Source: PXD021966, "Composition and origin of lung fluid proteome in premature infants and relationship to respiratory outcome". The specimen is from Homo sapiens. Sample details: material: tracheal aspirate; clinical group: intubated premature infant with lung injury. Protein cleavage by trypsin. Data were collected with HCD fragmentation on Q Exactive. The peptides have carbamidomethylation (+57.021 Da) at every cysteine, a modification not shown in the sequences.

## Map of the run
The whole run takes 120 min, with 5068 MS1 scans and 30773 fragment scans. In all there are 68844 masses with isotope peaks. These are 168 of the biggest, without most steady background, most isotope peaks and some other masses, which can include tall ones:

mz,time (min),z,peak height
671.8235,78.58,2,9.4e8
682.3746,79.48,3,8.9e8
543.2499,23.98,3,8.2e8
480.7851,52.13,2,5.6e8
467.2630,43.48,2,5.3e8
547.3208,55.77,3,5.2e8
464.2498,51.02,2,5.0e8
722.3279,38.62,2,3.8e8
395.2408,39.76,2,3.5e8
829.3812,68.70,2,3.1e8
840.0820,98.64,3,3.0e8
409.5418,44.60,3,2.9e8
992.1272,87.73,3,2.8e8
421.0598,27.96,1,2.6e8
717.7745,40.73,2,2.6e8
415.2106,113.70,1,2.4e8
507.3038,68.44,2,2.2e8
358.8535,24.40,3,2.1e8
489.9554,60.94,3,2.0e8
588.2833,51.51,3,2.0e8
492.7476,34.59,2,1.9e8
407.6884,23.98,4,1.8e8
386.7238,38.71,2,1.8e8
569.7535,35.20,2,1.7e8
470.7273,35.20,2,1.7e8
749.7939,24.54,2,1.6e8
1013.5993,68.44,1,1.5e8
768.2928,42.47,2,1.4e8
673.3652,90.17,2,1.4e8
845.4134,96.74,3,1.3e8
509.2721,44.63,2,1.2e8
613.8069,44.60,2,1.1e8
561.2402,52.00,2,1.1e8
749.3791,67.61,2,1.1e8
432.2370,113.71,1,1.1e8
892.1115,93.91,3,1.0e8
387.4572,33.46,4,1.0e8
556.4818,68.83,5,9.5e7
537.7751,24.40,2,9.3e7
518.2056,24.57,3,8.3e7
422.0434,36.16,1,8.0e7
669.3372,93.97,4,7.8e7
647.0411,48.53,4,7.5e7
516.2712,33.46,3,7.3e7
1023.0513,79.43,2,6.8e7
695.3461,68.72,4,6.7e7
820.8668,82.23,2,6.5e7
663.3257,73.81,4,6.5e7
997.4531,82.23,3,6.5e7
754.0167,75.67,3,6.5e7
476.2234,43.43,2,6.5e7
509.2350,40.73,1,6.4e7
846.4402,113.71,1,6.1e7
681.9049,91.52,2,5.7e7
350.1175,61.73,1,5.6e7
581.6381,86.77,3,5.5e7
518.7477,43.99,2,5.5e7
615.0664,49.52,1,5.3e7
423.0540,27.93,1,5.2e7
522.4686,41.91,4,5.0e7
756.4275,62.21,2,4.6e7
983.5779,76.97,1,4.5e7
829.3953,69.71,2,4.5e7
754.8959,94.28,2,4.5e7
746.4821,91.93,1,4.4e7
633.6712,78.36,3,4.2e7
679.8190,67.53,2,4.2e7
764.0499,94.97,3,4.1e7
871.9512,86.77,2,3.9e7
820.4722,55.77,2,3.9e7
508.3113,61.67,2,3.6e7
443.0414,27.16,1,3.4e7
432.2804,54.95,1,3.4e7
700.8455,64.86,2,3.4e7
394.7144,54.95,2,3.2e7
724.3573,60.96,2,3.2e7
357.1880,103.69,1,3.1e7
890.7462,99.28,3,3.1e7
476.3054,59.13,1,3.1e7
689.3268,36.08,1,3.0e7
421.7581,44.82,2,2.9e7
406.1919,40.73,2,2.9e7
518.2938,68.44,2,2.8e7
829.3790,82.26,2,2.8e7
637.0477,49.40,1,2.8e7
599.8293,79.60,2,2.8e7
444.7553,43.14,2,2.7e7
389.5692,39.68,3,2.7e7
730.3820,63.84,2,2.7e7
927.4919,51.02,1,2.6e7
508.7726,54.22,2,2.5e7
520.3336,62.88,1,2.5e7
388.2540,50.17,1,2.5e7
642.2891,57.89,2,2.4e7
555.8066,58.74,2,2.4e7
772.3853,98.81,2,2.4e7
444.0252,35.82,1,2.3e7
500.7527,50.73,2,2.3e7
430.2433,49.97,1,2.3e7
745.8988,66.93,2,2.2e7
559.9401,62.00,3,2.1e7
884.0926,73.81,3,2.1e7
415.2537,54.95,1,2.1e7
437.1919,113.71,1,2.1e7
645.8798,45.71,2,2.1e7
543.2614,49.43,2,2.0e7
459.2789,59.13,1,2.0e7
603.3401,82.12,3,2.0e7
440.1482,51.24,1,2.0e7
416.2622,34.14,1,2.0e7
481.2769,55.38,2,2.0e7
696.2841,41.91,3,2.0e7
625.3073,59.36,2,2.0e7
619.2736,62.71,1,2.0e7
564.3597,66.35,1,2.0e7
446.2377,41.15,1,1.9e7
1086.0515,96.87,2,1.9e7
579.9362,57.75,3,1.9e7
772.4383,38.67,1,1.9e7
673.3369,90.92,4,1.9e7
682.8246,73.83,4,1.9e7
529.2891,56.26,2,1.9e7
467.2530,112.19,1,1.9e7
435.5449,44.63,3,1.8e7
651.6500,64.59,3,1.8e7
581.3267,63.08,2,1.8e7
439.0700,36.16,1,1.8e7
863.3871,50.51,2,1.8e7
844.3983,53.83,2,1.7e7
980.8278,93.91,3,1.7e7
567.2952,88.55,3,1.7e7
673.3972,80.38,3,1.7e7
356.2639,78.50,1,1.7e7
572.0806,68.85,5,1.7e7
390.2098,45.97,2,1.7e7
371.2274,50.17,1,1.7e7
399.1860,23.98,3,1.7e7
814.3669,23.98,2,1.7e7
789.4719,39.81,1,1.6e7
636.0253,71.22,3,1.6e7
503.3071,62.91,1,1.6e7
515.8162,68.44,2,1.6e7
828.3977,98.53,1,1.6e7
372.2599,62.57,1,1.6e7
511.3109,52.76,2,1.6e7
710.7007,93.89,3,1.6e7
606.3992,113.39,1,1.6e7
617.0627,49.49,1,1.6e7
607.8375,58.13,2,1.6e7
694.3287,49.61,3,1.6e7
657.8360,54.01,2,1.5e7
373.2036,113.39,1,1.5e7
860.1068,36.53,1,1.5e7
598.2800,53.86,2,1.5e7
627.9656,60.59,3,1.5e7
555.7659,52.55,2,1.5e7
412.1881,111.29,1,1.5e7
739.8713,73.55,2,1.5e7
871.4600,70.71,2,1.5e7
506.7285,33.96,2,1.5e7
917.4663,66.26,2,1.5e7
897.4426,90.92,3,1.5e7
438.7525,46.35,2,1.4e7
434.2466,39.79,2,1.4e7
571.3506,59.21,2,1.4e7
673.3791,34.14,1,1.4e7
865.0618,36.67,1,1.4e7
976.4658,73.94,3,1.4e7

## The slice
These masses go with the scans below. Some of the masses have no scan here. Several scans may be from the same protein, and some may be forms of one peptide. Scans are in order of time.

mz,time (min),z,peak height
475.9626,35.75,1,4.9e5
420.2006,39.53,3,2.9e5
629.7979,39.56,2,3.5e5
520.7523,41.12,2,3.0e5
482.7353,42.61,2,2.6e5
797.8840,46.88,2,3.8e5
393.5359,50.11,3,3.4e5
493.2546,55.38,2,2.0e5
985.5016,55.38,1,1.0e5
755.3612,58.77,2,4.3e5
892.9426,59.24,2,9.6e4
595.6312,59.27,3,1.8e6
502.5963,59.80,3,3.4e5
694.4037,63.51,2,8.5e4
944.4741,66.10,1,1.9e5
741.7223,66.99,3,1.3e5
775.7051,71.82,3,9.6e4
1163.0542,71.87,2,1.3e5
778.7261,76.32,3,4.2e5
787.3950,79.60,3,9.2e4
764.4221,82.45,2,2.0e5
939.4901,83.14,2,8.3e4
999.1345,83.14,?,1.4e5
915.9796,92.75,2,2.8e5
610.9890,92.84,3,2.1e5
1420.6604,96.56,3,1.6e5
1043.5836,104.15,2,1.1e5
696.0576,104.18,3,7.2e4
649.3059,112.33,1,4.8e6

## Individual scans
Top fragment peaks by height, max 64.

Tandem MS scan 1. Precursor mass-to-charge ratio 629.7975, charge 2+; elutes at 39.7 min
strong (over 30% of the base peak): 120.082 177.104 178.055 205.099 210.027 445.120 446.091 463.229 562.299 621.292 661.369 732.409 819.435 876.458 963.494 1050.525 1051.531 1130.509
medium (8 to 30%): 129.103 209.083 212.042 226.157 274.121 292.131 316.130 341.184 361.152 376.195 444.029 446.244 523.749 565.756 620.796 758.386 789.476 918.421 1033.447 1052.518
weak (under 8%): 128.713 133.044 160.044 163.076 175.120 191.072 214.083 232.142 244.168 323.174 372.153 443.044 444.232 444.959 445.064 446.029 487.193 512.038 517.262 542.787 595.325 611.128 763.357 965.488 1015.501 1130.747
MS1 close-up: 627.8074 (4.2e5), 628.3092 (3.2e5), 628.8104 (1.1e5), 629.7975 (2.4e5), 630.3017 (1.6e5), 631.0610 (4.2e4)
Ranked matches:
* KPDCYYSIGR [firm, 99%]
From: Carboxypeptidase M (CPM, P14384)
Fragment assignments:
175.12: y1+
232.14: y2+
595.33: y5+
758.39: y6+
918.42: y7+
1033.45: y8+
1130.51: y9+
565.76: y9++
226.16: b2+
341.18: b3+
323.17: b3-H2O+
620.80: parent-H2O++
621.29: parent-NH3++
133.04: C(cam) immonium

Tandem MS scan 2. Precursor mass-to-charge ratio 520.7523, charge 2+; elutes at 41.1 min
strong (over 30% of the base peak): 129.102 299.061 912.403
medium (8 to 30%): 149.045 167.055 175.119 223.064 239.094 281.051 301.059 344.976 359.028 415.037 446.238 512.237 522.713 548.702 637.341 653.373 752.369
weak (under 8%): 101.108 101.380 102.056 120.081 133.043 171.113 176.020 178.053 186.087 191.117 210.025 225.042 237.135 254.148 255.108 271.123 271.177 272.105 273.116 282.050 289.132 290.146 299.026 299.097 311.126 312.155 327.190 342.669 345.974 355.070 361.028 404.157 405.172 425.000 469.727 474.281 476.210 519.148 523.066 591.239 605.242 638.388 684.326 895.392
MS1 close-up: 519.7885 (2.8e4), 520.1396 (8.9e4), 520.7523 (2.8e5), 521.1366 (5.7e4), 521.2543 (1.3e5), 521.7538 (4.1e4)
Ranked matches:
* KCDYWIR [firm, 99%]
From: Neutrophil gelatinase-associated lipocalin (LCN2, P80188)
Fragment assignments:
175.12: y1+
474.28: y3+
637.34: y4+
752.37: y5+
912.40: y6+
289.13: b2+
404.16: b3+
271.18: y2-NH3+
271.12: b2-H2O+
272.11: b2-NH3+
101.11: a1+
512.24: parent-NH3++
133.04: C(cam) immonium

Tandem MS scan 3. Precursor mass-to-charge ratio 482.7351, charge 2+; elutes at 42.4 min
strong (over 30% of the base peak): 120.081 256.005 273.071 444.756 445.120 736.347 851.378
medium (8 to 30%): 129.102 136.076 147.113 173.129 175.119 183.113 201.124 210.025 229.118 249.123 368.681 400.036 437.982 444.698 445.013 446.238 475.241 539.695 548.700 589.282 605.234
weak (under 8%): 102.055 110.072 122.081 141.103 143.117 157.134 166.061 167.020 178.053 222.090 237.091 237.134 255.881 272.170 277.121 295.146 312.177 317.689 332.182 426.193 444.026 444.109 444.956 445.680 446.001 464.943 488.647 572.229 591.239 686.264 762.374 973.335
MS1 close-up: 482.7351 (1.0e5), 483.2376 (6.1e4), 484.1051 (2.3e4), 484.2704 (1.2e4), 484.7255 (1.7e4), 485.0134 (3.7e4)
Ranked matches:
* LDFNYHR [firm, 99%]
From: Carboxypeptidase M (CPM, P14384)
Fragment assignments:
175.12: y1+
312.18: y2+
475.24: y3+
589.28: y4+
295.15: y4++
736.35: y5+
368.68: y5++
851.38: y6+
426.19: y6++
229.12: b2+
201.12: a2+
110.07: H immonium
120.08: F immonium
136.08: Y immonium

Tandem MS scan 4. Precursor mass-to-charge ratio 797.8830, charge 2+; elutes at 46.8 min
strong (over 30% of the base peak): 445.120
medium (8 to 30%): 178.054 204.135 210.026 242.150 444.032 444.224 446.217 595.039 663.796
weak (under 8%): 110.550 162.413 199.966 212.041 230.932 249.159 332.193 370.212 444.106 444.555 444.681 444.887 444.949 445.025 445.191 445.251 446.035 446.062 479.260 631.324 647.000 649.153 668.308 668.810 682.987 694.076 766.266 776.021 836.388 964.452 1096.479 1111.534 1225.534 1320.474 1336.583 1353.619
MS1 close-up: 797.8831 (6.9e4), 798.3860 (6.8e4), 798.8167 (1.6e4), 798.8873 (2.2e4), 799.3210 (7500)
Ranked matches:
* LQQNFQDNQFQGK [firm, 99%]
From: Neutrophil gelatinase-associated lipocalin (LCN2, P80188)
Fragment assignments:
204.14: y2+
332.19: y3+
479.26: y4+
836.39: y7+
964.45: y8+
1111.53: y9+
1353.62: y11+
242.15: b2+
370.21: b3+
631.32: b5+
1336.58: y11-NH3+
668.31: y11-H2O++
668.81: y11-NH3++

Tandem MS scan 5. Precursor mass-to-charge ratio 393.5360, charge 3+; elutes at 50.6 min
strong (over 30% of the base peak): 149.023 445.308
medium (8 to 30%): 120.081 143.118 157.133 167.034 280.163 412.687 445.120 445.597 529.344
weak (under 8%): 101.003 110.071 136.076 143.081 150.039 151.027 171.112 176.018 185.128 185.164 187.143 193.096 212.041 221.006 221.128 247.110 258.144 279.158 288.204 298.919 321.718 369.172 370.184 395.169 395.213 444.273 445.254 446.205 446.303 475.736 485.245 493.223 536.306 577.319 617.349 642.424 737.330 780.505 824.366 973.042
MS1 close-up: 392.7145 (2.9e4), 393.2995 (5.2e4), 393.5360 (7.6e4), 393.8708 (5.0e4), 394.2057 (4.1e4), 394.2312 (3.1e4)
Ranked matches:
* ALGISPFHEHA [tentative, 50%]
* another sequence or form [tentative, 50%]
From: Transthyretin (TTR, P02766), if the peptide is right
Fragment assignments:
493.22: y4+
247.11: y4++
737.33: y6+
369.17: y6++
824.37: y7+
412.69: y7++
185.13: b2+
157.13: a2+
110.07: H immonium
120.08: F immonium

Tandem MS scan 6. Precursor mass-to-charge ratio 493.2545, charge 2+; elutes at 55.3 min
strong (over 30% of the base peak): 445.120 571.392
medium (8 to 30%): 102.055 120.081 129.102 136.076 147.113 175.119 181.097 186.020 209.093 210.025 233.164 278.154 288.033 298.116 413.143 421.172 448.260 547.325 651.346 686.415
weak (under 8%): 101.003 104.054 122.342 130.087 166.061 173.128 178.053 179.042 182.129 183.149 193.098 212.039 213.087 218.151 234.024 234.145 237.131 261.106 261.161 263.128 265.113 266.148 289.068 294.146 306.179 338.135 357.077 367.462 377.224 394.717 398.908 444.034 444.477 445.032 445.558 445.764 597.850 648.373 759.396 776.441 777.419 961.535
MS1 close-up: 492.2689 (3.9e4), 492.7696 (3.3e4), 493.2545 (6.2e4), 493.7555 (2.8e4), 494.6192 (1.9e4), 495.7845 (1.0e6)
Ranked matches:
* (-17.03)-QPETVAVMK [firm, 99%]
From: Carboxypeptidase M (CPM, P14384)
Fragment assignments:
147.11: y1+
278.15: y2+
377.22: y3+
448.26: y4+
547.33: y5+
648.37: y6+
777.42: y7+
209.09: b2+
338.14: b3+
129.10: y1-H2O+
130.09: y1-NH3+
421.17: b4-H2O+
181.10: a2+
102.06: E immonium
104.05: M immonium

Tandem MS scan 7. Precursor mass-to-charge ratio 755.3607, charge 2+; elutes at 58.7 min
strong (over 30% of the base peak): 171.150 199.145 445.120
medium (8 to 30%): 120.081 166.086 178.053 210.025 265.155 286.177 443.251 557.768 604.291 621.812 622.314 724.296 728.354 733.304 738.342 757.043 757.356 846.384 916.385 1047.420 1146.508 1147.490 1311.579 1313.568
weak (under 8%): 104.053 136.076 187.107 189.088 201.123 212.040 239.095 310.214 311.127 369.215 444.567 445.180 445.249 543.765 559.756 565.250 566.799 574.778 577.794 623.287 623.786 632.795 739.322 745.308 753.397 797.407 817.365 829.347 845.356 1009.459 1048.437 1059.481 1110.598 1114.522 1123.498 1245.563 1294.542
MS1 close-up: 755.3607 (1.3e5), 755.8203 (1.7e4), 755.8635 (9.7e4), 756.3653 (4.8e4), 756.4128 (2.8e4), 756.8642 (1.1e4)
Ranked matches:
* VVSTNYNQHAMVF [firm, 99%]
From: Neutrophil gelatinase-associated lipocalin (LCN2, P80188)
Fragment assignments:
166.09: y1+
265.16: y2+
604.29: y5+
846.38: y7+
1009.46: y8+
1123.50: y9+
1311.58: y11+
199.15: b2+
286.18: b3+
1114.52: b10+
557.77: b10++
1245.56: b11+
623.29: b11++
1294.54: y11-NH3+
369.22: b4-H2O+
171.15: a2+
187.11: int(VS)
189.09: int(ST)
104.05: M immonium
120.08: F immonium
136.08: Y immonium
623.79: b11++ 13C

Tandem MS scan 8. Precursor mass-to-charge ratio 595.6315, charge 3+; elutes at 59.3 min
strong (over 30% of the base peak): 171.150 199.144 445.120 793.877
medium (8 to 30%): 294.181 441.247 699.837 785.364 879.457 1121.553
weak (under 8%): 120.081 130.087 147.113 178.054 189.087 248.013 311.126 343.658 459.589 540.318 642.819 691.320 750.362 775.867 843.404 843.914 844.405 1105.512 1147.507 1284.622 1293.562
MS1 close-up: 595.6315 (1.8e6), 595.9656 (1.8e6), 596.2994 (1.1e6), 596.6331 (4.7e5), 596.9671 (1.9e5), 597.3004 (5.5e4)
Against scan 7, this peptide measures about 275.17 Da heavier. Recurring here: that scan's b2+. Shifted by that mass: that scan's y1+ to 441.25 (y3+ here), y2+ to 540.32 (y4+ here), y5+ to 879.46 (y7+ here), y7+ to 1121.55 (y9+ here), y8+ to 1284.62 (y10+ here).
Ranked matches:
* VVSTNYNQHAMVFFK [firm, 99%]
From: Neutrophil gelatinase-associated lipocalin (LCN2, P80188)
Fragment assignments:
147.11: y1+
294.18: y2+
441.25: y3+
540.32: y4+
879.46: y7+
1121.55: y9+
1284.62: y10+
642.82: y10++
699.84: y11++
750.36: y12++
793.88: y13++
843.40: y14++
199.14: b2+
130.09: y1-NH3+
691.32: y11-NH3++
785.36: y13-NH3++
171.15: a2+
189.09: int(ST)
120.08: F immonium

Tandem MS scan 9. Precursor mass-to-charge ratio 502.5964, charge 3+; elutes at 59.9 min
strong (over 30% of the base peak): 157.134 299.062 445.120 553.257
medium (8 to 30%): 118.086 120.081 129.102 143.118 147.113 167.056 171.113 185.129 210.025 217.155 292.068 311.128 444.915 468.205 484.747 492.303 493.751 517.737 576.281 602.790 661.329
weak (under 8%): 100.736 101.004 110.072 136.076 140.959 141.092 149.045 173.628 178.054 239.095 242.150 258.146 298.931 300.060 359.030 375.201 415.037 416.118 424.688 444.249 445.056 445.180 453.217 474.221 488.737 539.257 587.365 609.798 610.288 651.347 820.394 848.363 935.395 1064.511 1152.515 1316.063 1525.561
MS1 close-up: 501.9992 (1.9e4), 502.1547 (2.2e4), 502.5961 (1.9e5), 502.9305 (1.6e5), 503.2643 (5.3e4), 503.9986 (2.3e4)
Ranked matches:
* ALGISPFHEHAEVV [firm, 99%]
From: Transthyretin (TTR, P02766)
Fragment assignments:
118.09: y1+
217.16: y2+
820.39: y7+
1064.51: y9+
576.28: y10++
661.33: y12++
185.13: b2+
242.15: b3+
157.13: a2+
258.15: int(GIS)
110.07: H immonium
120.08: F immonium

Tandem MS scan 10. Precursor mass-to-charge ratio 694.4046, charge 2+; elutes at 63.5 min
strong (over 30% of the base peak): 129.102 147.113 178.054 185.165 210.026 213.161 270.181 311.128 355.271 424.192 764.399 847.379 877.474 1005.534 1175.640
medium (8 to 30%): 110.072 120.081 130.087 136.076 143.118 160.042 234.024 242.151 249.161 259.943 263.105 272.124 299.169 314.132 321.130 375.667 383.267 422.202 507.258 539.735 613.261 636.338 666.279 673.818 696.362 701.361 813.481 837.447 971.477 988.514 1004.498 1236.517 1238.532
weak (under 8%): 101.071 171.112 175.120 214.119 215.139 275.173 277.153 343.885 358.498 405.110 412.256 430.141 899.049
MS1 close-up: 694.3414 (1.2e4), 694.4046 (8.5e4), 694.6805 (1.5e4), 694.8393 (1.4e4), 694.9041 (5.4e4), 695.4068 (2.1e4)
Ranked matches:
* LVGIQIQTLM(+15.99)QK [firm, 99%]
From: Transcobalamin-1 (TCN1, P20061)
Fragment assignments:
147.11: y1+
275.17: y2+
422.20: y3+
636.34: y5+
764.40: y6+
877.47: y7+
1005.53: y8+
1175.64: y10+
213.16: b2+
270.18: b3+
383.27: b4+
129.10: y1-H2O+
130.09: y1-NH3+
813.48: y7-CH4SO+
988.51: y8-NH3+
185.17: a2+
355.27: a4+
412.26: int(GIQI)
101.07: Q immonium

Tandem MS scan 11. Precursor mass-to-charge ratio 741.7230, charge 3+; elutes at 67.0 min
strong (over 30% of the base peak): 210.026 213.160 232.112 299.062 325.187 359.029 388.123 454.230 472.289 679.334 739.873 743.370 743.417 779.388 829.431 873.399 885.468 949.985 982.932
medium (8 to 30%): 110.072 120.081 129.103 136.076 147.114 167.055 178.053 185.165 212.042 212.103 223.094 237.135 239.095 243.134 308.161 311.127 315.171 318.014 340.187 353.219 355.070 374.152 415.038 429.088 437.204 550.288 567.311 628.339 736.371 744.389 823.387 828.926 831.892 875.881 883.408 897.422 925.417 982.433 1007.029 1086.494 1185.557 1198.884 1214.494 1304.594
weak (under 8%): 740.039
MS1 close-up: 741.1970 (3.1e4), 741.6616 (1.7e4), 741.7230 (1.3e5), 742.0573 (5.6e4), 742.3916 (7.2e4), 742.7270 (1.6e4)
Ranked matches:
* NPLEIVSIPDNHGHIDPSLR [good, 90%]
From: Retinoic acid receptor responder protein 1 (RARRES1, P49788)
Fragment assignments:
472.29: y4+
679.33: y12++
779.39: y14++
828.93: y15++
885.47: y16++
949.99: y17++
212.10: b2+
325.19: b3+
454.23: b4+
567.31: b5+
308.16: b3-NH3+
437.20: b4-NH3+
550.29: b5-NH3+
340.19: int(PLE)
110.07: H immonium
829.43: y15++ 13C

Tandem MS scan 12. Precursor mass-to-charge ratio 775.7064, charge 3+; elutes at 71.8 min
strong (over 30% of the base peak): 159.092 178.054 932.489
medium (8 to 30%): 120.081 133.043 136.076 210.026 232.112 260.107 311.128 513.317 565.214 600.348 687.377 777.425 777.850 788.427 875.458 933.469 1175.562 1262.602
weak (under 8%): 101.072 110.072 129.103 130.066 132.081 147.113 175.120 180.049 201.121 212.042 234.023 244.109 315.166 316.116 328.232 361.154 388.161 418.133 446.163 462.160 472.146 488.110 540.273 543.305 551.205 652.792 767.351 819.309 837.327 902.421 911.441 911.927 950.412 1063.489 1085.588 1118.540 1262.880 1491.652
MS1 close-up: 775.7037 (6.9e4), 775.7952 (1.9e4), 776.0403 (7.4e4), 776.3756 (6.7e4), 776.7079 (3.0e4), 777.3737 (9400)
Ranked matches:
* CVTAGTSCLISGWGSTSSPQLR [firm, 99%]
From: Kallikrein-11 (KLK11, Q9UBX7)
Fragment assignments:
175.12: y1+
513.32: y4+
600.35: y5+
687.38: y6+
788.43: y7+
875.46: y8+
932.49: y9+
1118.54: y10+
1175.56: y11+
1262.60: y12+
260.11: b2+
361.15: b3+
837.33: b8+
950.41: b9+
1063.49: b10+
819.31: b8-H2O+
133.04: a1+
232.11: a2+
244.11: int(GW)
388.16: int(SGWG)
101.07: Q immonium
159.09: W immonium

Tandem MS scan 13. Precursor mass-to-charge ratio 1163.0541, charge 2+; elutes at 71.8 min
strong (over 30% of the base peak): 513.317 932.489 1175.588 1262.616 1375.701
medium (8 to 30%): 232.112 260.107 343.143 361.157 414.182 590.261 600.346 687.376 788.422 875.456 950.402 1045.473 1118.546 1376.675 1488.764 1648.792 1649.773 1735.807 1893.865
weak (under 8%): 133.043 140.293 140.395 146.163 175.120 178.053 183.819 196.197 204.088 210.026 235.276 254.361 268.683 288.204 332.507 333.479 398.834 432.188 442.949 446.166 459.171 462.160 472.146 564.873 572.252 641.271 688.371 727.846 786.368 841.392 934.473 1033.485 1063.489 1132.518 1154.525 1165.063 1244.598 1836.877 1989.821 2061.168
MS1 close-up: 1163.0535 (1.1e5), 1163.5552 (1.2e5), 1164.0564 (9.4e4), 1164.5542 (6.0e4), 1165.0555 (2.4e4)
Same neutral mass as scan 12, in a different charge state and at about the same time. Recurring here: that scan's y5+, y6+, y7+, y8+, y9+, y10+, y11+ and y12+.
Ranked matches:
* CVTAGTSCLISGWGSTSSPQLR [firm, 99%]
From: Kallikrein-11 (KLK11, Q9UBX7)
Fragment assignments:
175.12: y1+
288.20: y2+
513.32: y4+
600.35: y5+
687.38: y6+
788.42: y7+
875.46: y8+
932.49: y9+
1118.55: y10+
1175.59: y11+
1262.62: y12+
1375.70: y13+
1488.76: y14+
1648.79: y15+
1836.88: y17+
1033.49: y20++
260.11: b2+
361.16: b3+
432.19: b4+
590.26: b6+
950.40: b9+
1063.49: b10+
1244.60: y12-H2O+
343.14: b3-H2O+
414.18: b4-H2O+
572.25: b6-H2O+
1045.47: b10-H2O+
1132.52: b11-H2O+
133.04: a1+
232.11: a2+
1154.53: parent-NH3++

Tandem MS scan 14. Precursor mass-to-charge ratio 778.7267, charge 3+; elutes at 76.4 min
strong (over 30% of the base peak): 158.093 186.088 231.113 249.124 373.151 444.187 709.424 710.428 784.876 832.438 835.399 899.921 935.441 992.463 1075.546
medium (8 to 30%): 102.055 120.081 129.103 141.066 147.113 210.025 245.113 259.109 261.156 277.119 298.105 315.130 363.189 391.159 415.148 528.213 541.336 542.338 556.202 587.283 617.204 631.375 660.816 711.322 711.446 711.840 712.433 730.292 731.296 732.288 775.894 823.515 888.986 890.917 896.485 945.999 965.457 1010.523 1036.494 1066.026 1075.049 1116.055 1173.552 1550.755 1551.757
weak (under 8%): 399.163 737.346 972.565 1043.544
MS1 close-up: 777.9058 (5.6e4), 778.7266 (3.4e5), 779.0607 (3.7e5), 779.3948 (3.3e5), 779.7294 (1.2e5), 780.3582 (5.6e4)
Ranked matches:
* NAEENLIYDYHLIDKLENK [firm, 99%]
From: Transcobalamin-1 (TCN1, P20061)
Fragment assignments:
147.11: y1+
261.16: y2+
631.38: y5+
972.57: y8+
775.89: y12++
832.44: y13++
888.99: y14++
946.00: y15++
1010.52: y16++
1075.05: y17++
186.09: b2+
315.13: b3+
129.10: y1-H2O+
1066.03: y17-H2O++
298.11: b3-NH3+
158.09: a2+
102.06: E immonium
1075.55: y17++ 13C

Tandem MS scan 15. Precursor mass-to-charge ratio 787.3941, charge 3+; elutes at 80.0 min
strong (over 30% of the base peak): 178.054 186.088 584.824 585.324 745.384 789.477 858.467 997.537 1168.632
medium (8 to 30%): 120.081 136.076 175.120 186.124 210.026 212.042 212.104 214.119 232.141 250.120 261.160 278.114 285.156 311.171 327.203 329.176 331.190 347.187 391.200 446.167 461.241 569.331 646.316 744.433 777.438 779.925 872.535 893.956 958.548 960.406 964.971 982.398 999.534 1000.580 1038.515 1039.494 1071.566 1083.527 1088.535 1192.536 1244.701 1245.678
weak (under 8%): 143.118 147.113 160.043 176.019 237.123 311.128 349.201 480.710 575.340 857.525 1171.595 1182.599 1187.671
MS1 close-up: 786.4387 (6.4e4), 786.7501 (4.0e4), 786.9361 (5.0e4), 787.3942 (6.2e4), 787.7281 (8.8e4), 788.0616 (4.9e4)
Ranked matches:
* GQVFDQNGNPLPNVIVEVQDR with a sodium ion in place of a proton (+21.982 Da) (unlocalised) [good, 90%]
From: Carboxypeptidase M (CPM, P14384)
Fragment assignments:
175.12: y1+
646.32: y5+
745.38: y6+
858.47: y7+
1168.63: y10+
584.82: y10++
964.97: y17++
1038.52: y18++
186.09: b2+
285.16: b3+
982.40: b9+
1192.54: b11+
311.17: int(PNV)
327.20: int(NVI)
120.08: F immonium
585.32: y10++ 13C

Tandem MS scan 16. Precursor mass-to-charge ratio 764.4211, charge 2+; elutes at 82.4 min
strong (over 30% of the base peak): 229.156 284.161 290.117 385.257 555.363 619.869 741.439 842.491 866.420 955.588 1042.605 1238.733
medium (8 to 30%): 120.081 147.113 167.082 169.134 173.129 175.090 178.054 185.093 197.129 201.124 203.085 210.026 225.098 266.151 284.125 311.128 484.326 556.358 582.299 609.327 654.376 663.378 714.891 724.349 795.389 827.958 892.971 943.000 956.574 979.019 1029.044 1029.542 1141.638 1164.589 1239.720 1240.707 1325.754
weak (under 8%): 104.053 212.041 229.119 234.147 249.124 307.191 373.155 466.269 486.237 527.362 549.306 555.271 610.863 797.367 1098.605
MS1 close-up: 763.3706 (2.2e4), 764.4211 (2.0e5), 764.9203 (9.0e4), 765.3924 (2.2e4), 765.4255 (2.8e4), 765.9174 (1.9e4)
Ranked matches:
* MASPVSITWAVRPL [firm, 99%]
From: Kallikrein-11 (KLK11, Q9UBX7)
Fragment assignments:
229.16: y2+
385.26: y3+
484.33: y4+
555.36: y5+
741.44: y6+
842.49: y7+
955.59: y8+
1042.61: y9+
1238.73: y11+
619.87: y11++
1325.75: y12+
663.38: y12++
203.09: b2+
290.12: b3+
486.24: b5+
610.86: y11-H2O++
654.38: y12-H2O++
175.09: a2+
167.08: int(SP-H2O)
169.13: int(PV-CO)
173.13: int(SI-CO)
185.09: int(SP)
197.13: int(PV)
201.12: int(SI)
266.15: int(SPV-H2O)
284.16: int(SPV)
104.05: M immonium

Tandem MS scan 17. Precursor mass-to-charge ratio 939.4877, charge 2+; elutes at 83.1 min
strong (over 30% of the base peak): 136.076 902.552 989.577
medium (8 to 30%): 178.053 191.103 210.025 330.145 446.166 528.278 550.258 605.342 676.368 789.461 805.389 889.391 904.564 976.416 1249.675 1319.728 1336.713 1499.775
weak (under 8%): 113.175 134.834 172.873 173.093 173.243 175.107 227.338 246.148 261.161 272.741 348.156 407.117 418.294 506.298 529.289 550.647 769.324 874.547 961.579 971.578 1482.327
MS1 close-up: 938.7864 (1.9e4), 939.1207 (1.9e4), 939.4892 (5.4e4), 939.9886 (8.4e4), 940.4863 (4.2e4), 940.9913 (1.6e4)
Ranked matches:
* RYTIAALLSPYSYSTTA [firm, 99%]
From: Transthyretin (TTR, P02766)
Fragment assignments:
191.10: y2+
889.39: y8+
976.42: y9+
605.34: b5+
676.37: b6+
789.46: b7+
902.55: b8+
989.58: b9+
1249.68: b11+
1336.71: b12+
1499.78: b13+
173.09: y2-H2O+
971.58: b9-H2O+
874.55: a8+
961.58: a9+
330.15: int(SPY-H2O)
348.16: int(SPY)
136.08: Y immonium

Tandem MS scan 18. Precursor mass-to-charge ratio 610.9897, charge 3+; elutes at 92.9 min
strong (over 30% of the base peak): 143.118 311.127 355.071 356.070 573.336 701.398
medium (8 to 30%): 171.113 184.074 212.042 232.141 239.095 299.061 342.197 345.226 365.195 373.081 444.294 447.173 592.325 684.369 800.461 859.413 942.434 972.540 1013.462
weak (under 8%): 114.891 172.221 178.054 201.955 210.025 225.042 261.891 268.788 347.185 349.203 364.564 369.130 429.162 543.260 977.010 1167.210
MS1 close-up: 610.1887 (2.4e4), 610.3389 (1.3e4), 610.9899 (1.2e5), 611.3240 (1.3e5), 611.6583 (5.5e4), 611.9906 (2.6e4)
Ranked matches:
* AVSTEELEATVQEVLGR [firm, 99%]
From: Small integral membrane protein 22 (SMIM22, K7EJ46)
Fragment assignments:
232.14: y2+
345.23: y3+
444.29: y4+
573.34: y5+
701.40: y6+
800.46: y7+
972.54: y9+
171.11: b2+
859.41: b8+
684.37: y6-NH3+
342.20: y6-H2O++
143.12: a2+
447.17: int(STEE)

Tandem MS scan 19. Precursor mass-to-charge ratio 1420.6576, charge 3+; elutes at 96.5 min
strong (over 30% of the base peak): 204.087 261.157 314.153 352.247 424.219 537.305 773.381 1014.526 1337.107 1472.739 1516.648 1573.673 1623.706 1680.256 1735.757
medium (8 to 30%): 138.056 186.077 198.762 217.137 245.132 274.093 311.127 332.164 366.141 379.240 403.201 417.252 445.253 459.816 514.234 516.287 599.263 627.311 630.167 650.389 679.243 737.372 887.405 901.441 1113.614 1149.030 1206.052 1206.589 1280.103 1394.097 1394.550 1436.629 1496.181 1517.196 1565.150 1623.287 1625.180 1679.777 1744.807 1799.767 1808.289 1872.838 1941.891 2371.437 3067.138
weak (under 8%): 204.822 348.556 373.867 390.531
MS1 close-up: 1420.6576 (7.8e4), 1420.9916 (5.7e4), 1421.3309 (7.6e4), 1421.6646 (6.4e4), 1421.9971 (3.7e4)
Ranked matches:
* MLSLAEQQLVDCAQDFNN(+0.98)HGCQGGLPSQAFEYILYNK [tentative, 60%]
* MLSLAEQQLVDCAQDFNNHGCQ(+0.98)GGLPSQAFEYILYNK [speculative, 15%]
* MLSLAEQQLVDCAQDFN(+0.98)NHGCQGGLPSQAFEYILYNK [speculative, 15%]
The peaks do not settle the modification site.
From: Pro-cathepsin H (CTSH, P09668)
Fragment assignments for the first candidate:
261.16: y2+
424.22: y3+
537.31: y4+
650.39: y5+
1472.74: y12+
1149.03: y20++
1206.05: y21++
1337.11: y23++
1436.63: y25++
1516.65: y26++
1623.71: y28++
1680.26: y29++
1808.29: y31++
1872.84: y32++
245.13: b2+
332.16: b3+
445.25: b4+
516.29: b5+
773.38: b7+
901.44: b8+
1014.53: b9+
1113.61: b10+
1565.15: y27-H2O++
1735.76: y30-NH3++
314.15: b3-H2O+
627.31: b6-H2O+
217.14: a2+
417.25: a4+

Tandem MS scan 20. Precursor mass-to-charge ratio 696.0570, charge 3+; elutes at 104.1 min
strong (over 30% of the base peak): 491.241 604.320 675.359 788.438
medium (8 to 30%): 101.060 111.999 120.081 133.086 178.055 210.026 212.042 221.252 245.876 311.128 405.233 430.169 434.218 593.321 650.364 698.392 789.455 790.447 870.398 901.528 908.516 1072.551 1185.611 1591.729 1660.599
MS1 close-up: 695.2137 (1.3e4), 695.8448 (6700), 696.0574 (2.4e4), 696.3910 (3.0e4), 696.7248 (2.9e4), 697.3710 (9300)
Ranked matches:
* LSDVSSGELALIILALGVCR [good, 90%]
From: Transcobalamin-1 (TCN1, P20061)
Fragment assignments:
434.22: y3+
491.24: y4+
604.32: y5+
675.36: y6+
788.44: y7+
901.53: y8+
1072.55: b11+

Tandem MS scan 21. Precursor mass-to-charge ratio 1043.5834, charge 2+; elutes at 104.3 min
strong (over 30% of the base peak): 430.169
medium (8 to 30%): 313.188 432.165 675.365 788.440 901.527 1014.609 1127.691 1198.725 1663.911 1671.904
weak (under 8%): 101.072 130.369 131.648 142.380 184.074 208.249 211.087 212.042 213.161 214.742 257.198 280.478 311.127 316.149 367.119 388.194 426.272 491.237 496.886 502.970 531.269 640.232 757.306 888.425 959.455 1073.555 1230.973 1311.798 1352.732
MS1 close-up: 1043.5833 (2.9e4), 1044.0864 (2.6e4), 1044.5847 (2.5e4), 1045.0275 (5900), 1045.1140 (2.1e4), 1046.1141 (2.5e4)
The same neutral mass as scan 20, at another charge and at about the same time. Recurring here: that scan's y4+, y6+, y7+ and y8+.
Ranked matches:
* LSDVSSGELALIILALGVCR [good, 90%]
From: Transcobalamin-1 (TCN1, P20061)
Fragment assignments:
491.24: y4+
675.37: y6+
788.44: y7+
901.53: y8+
1014.61: y9+
1127.69: y10+
1198.73: y11+
1311.80: y12+
316.15: b3+
888.43: b9+
959.46: b10+

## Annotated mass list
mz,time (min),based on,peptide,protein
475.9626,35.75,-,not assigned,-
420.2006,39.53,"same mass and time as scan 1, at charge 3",KPDCYYSIGR,CPM
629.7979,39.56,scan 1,KPDCYYSIGR,CPM
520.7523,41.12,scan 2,KCDYWIR,LCN2
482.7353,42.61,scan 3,LDFNYHR,CPM
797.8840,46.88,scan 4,LQQNFQDNQFQGK,LCN2
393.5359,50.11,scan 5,ALGISPFHEHA (only a guess),"TTR, if the peptide is right"
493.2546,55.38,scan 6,(-17.03)-QPETVAVMK,CPM
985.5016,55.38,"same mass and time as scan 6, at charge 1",(-17.03)-QPETVAVMK,CPM
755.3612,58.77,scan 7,VVSTNYNQHAMVF,LCN2
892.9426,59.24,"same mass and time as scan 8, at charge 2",VVSTNYNQHAMVFFK,LCN2
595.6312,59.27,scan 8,VVSTNYNQHAMVFFK,LCN2
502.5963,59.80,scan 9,ALGISPFHEHAEVV,TTR
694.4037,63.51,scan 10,LVGIQIQTLM(+15.99)QK,TCN1
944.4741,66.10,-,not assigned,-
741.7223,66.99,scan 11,NPLEIVSIPDNHGHIDPSLR,RARRES1
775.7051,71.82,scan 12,CVTAGTSCLISGWGSTSSPQLR,KLK11
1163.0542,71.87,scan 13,CVTAGTSCLISGWGSTSSPQLR,KLK11
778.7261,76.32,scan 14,NAEENLIYDYHLIDKLENK,TCN1
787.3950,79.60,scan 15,GQVFDQNGNPLPNVIVEVQDR + a sodium ion in place of a proton (+21.982 Da) (site open),CPM
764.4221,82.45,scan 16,MASPVSITWAVRPL,KLK11
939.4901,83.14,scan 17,RYTIAALLSPYSYSTTA,TTR
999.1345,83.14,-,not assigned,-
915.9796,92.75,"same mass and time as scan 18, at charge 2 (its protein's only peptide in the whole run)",AVSTEELEATVQEVLGR,SMIM22 (rests on one peptide)
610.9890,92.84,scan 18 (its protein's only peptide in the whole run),AVSTEELEATVQEVLGR,SMIM22 (rests on one peptide)
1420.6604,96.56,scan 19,MLSLAEQQLVDCAQDFNN(+0.98)HGCQGGLPSQAFEYILYNK (site uncertain),CTSH
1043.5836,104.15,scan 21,LSDVSSGELALIILALGVCR,TCN1
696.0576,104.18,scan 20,LSDVSSGELALIILALGVCR,TCN1
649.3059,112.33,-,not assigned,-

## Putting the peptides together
- Scans 1, 3, 6 and 15: 4 peptides of Carboxypeptidase M (CPM, P14384). These scans cover residues 18-24, 135-144, 168-176 and 317-337 of its 443 residues.
- Scans 2, 4, 7 and 8: 4 peptides of Neutrophil gelatinase-associated lipocalin (LCN2, P80188). These scans cover residues 38-50, 95-101 and 130-144 of its 198 residues.
- Scans 9 and 17: 2 peptides of Transthyretin (TTR, P02766). These scans cover residues 101-114 and 124-140 of its 147 residues. Scan 5 may belong here too.
- Scans 10, 14, 20 and 21: 3 peptides of Transcobalamin-1 (TCN1, P20061). These scans cover residues 63-74 and 87-125 of its 433 residues.
- Scans 12, 13 and 16: 2 peptides of Kallikrein-11 (KLK11, Q9UBX7). These scans cover residues 148-161 and 167-188 of its 282 residues.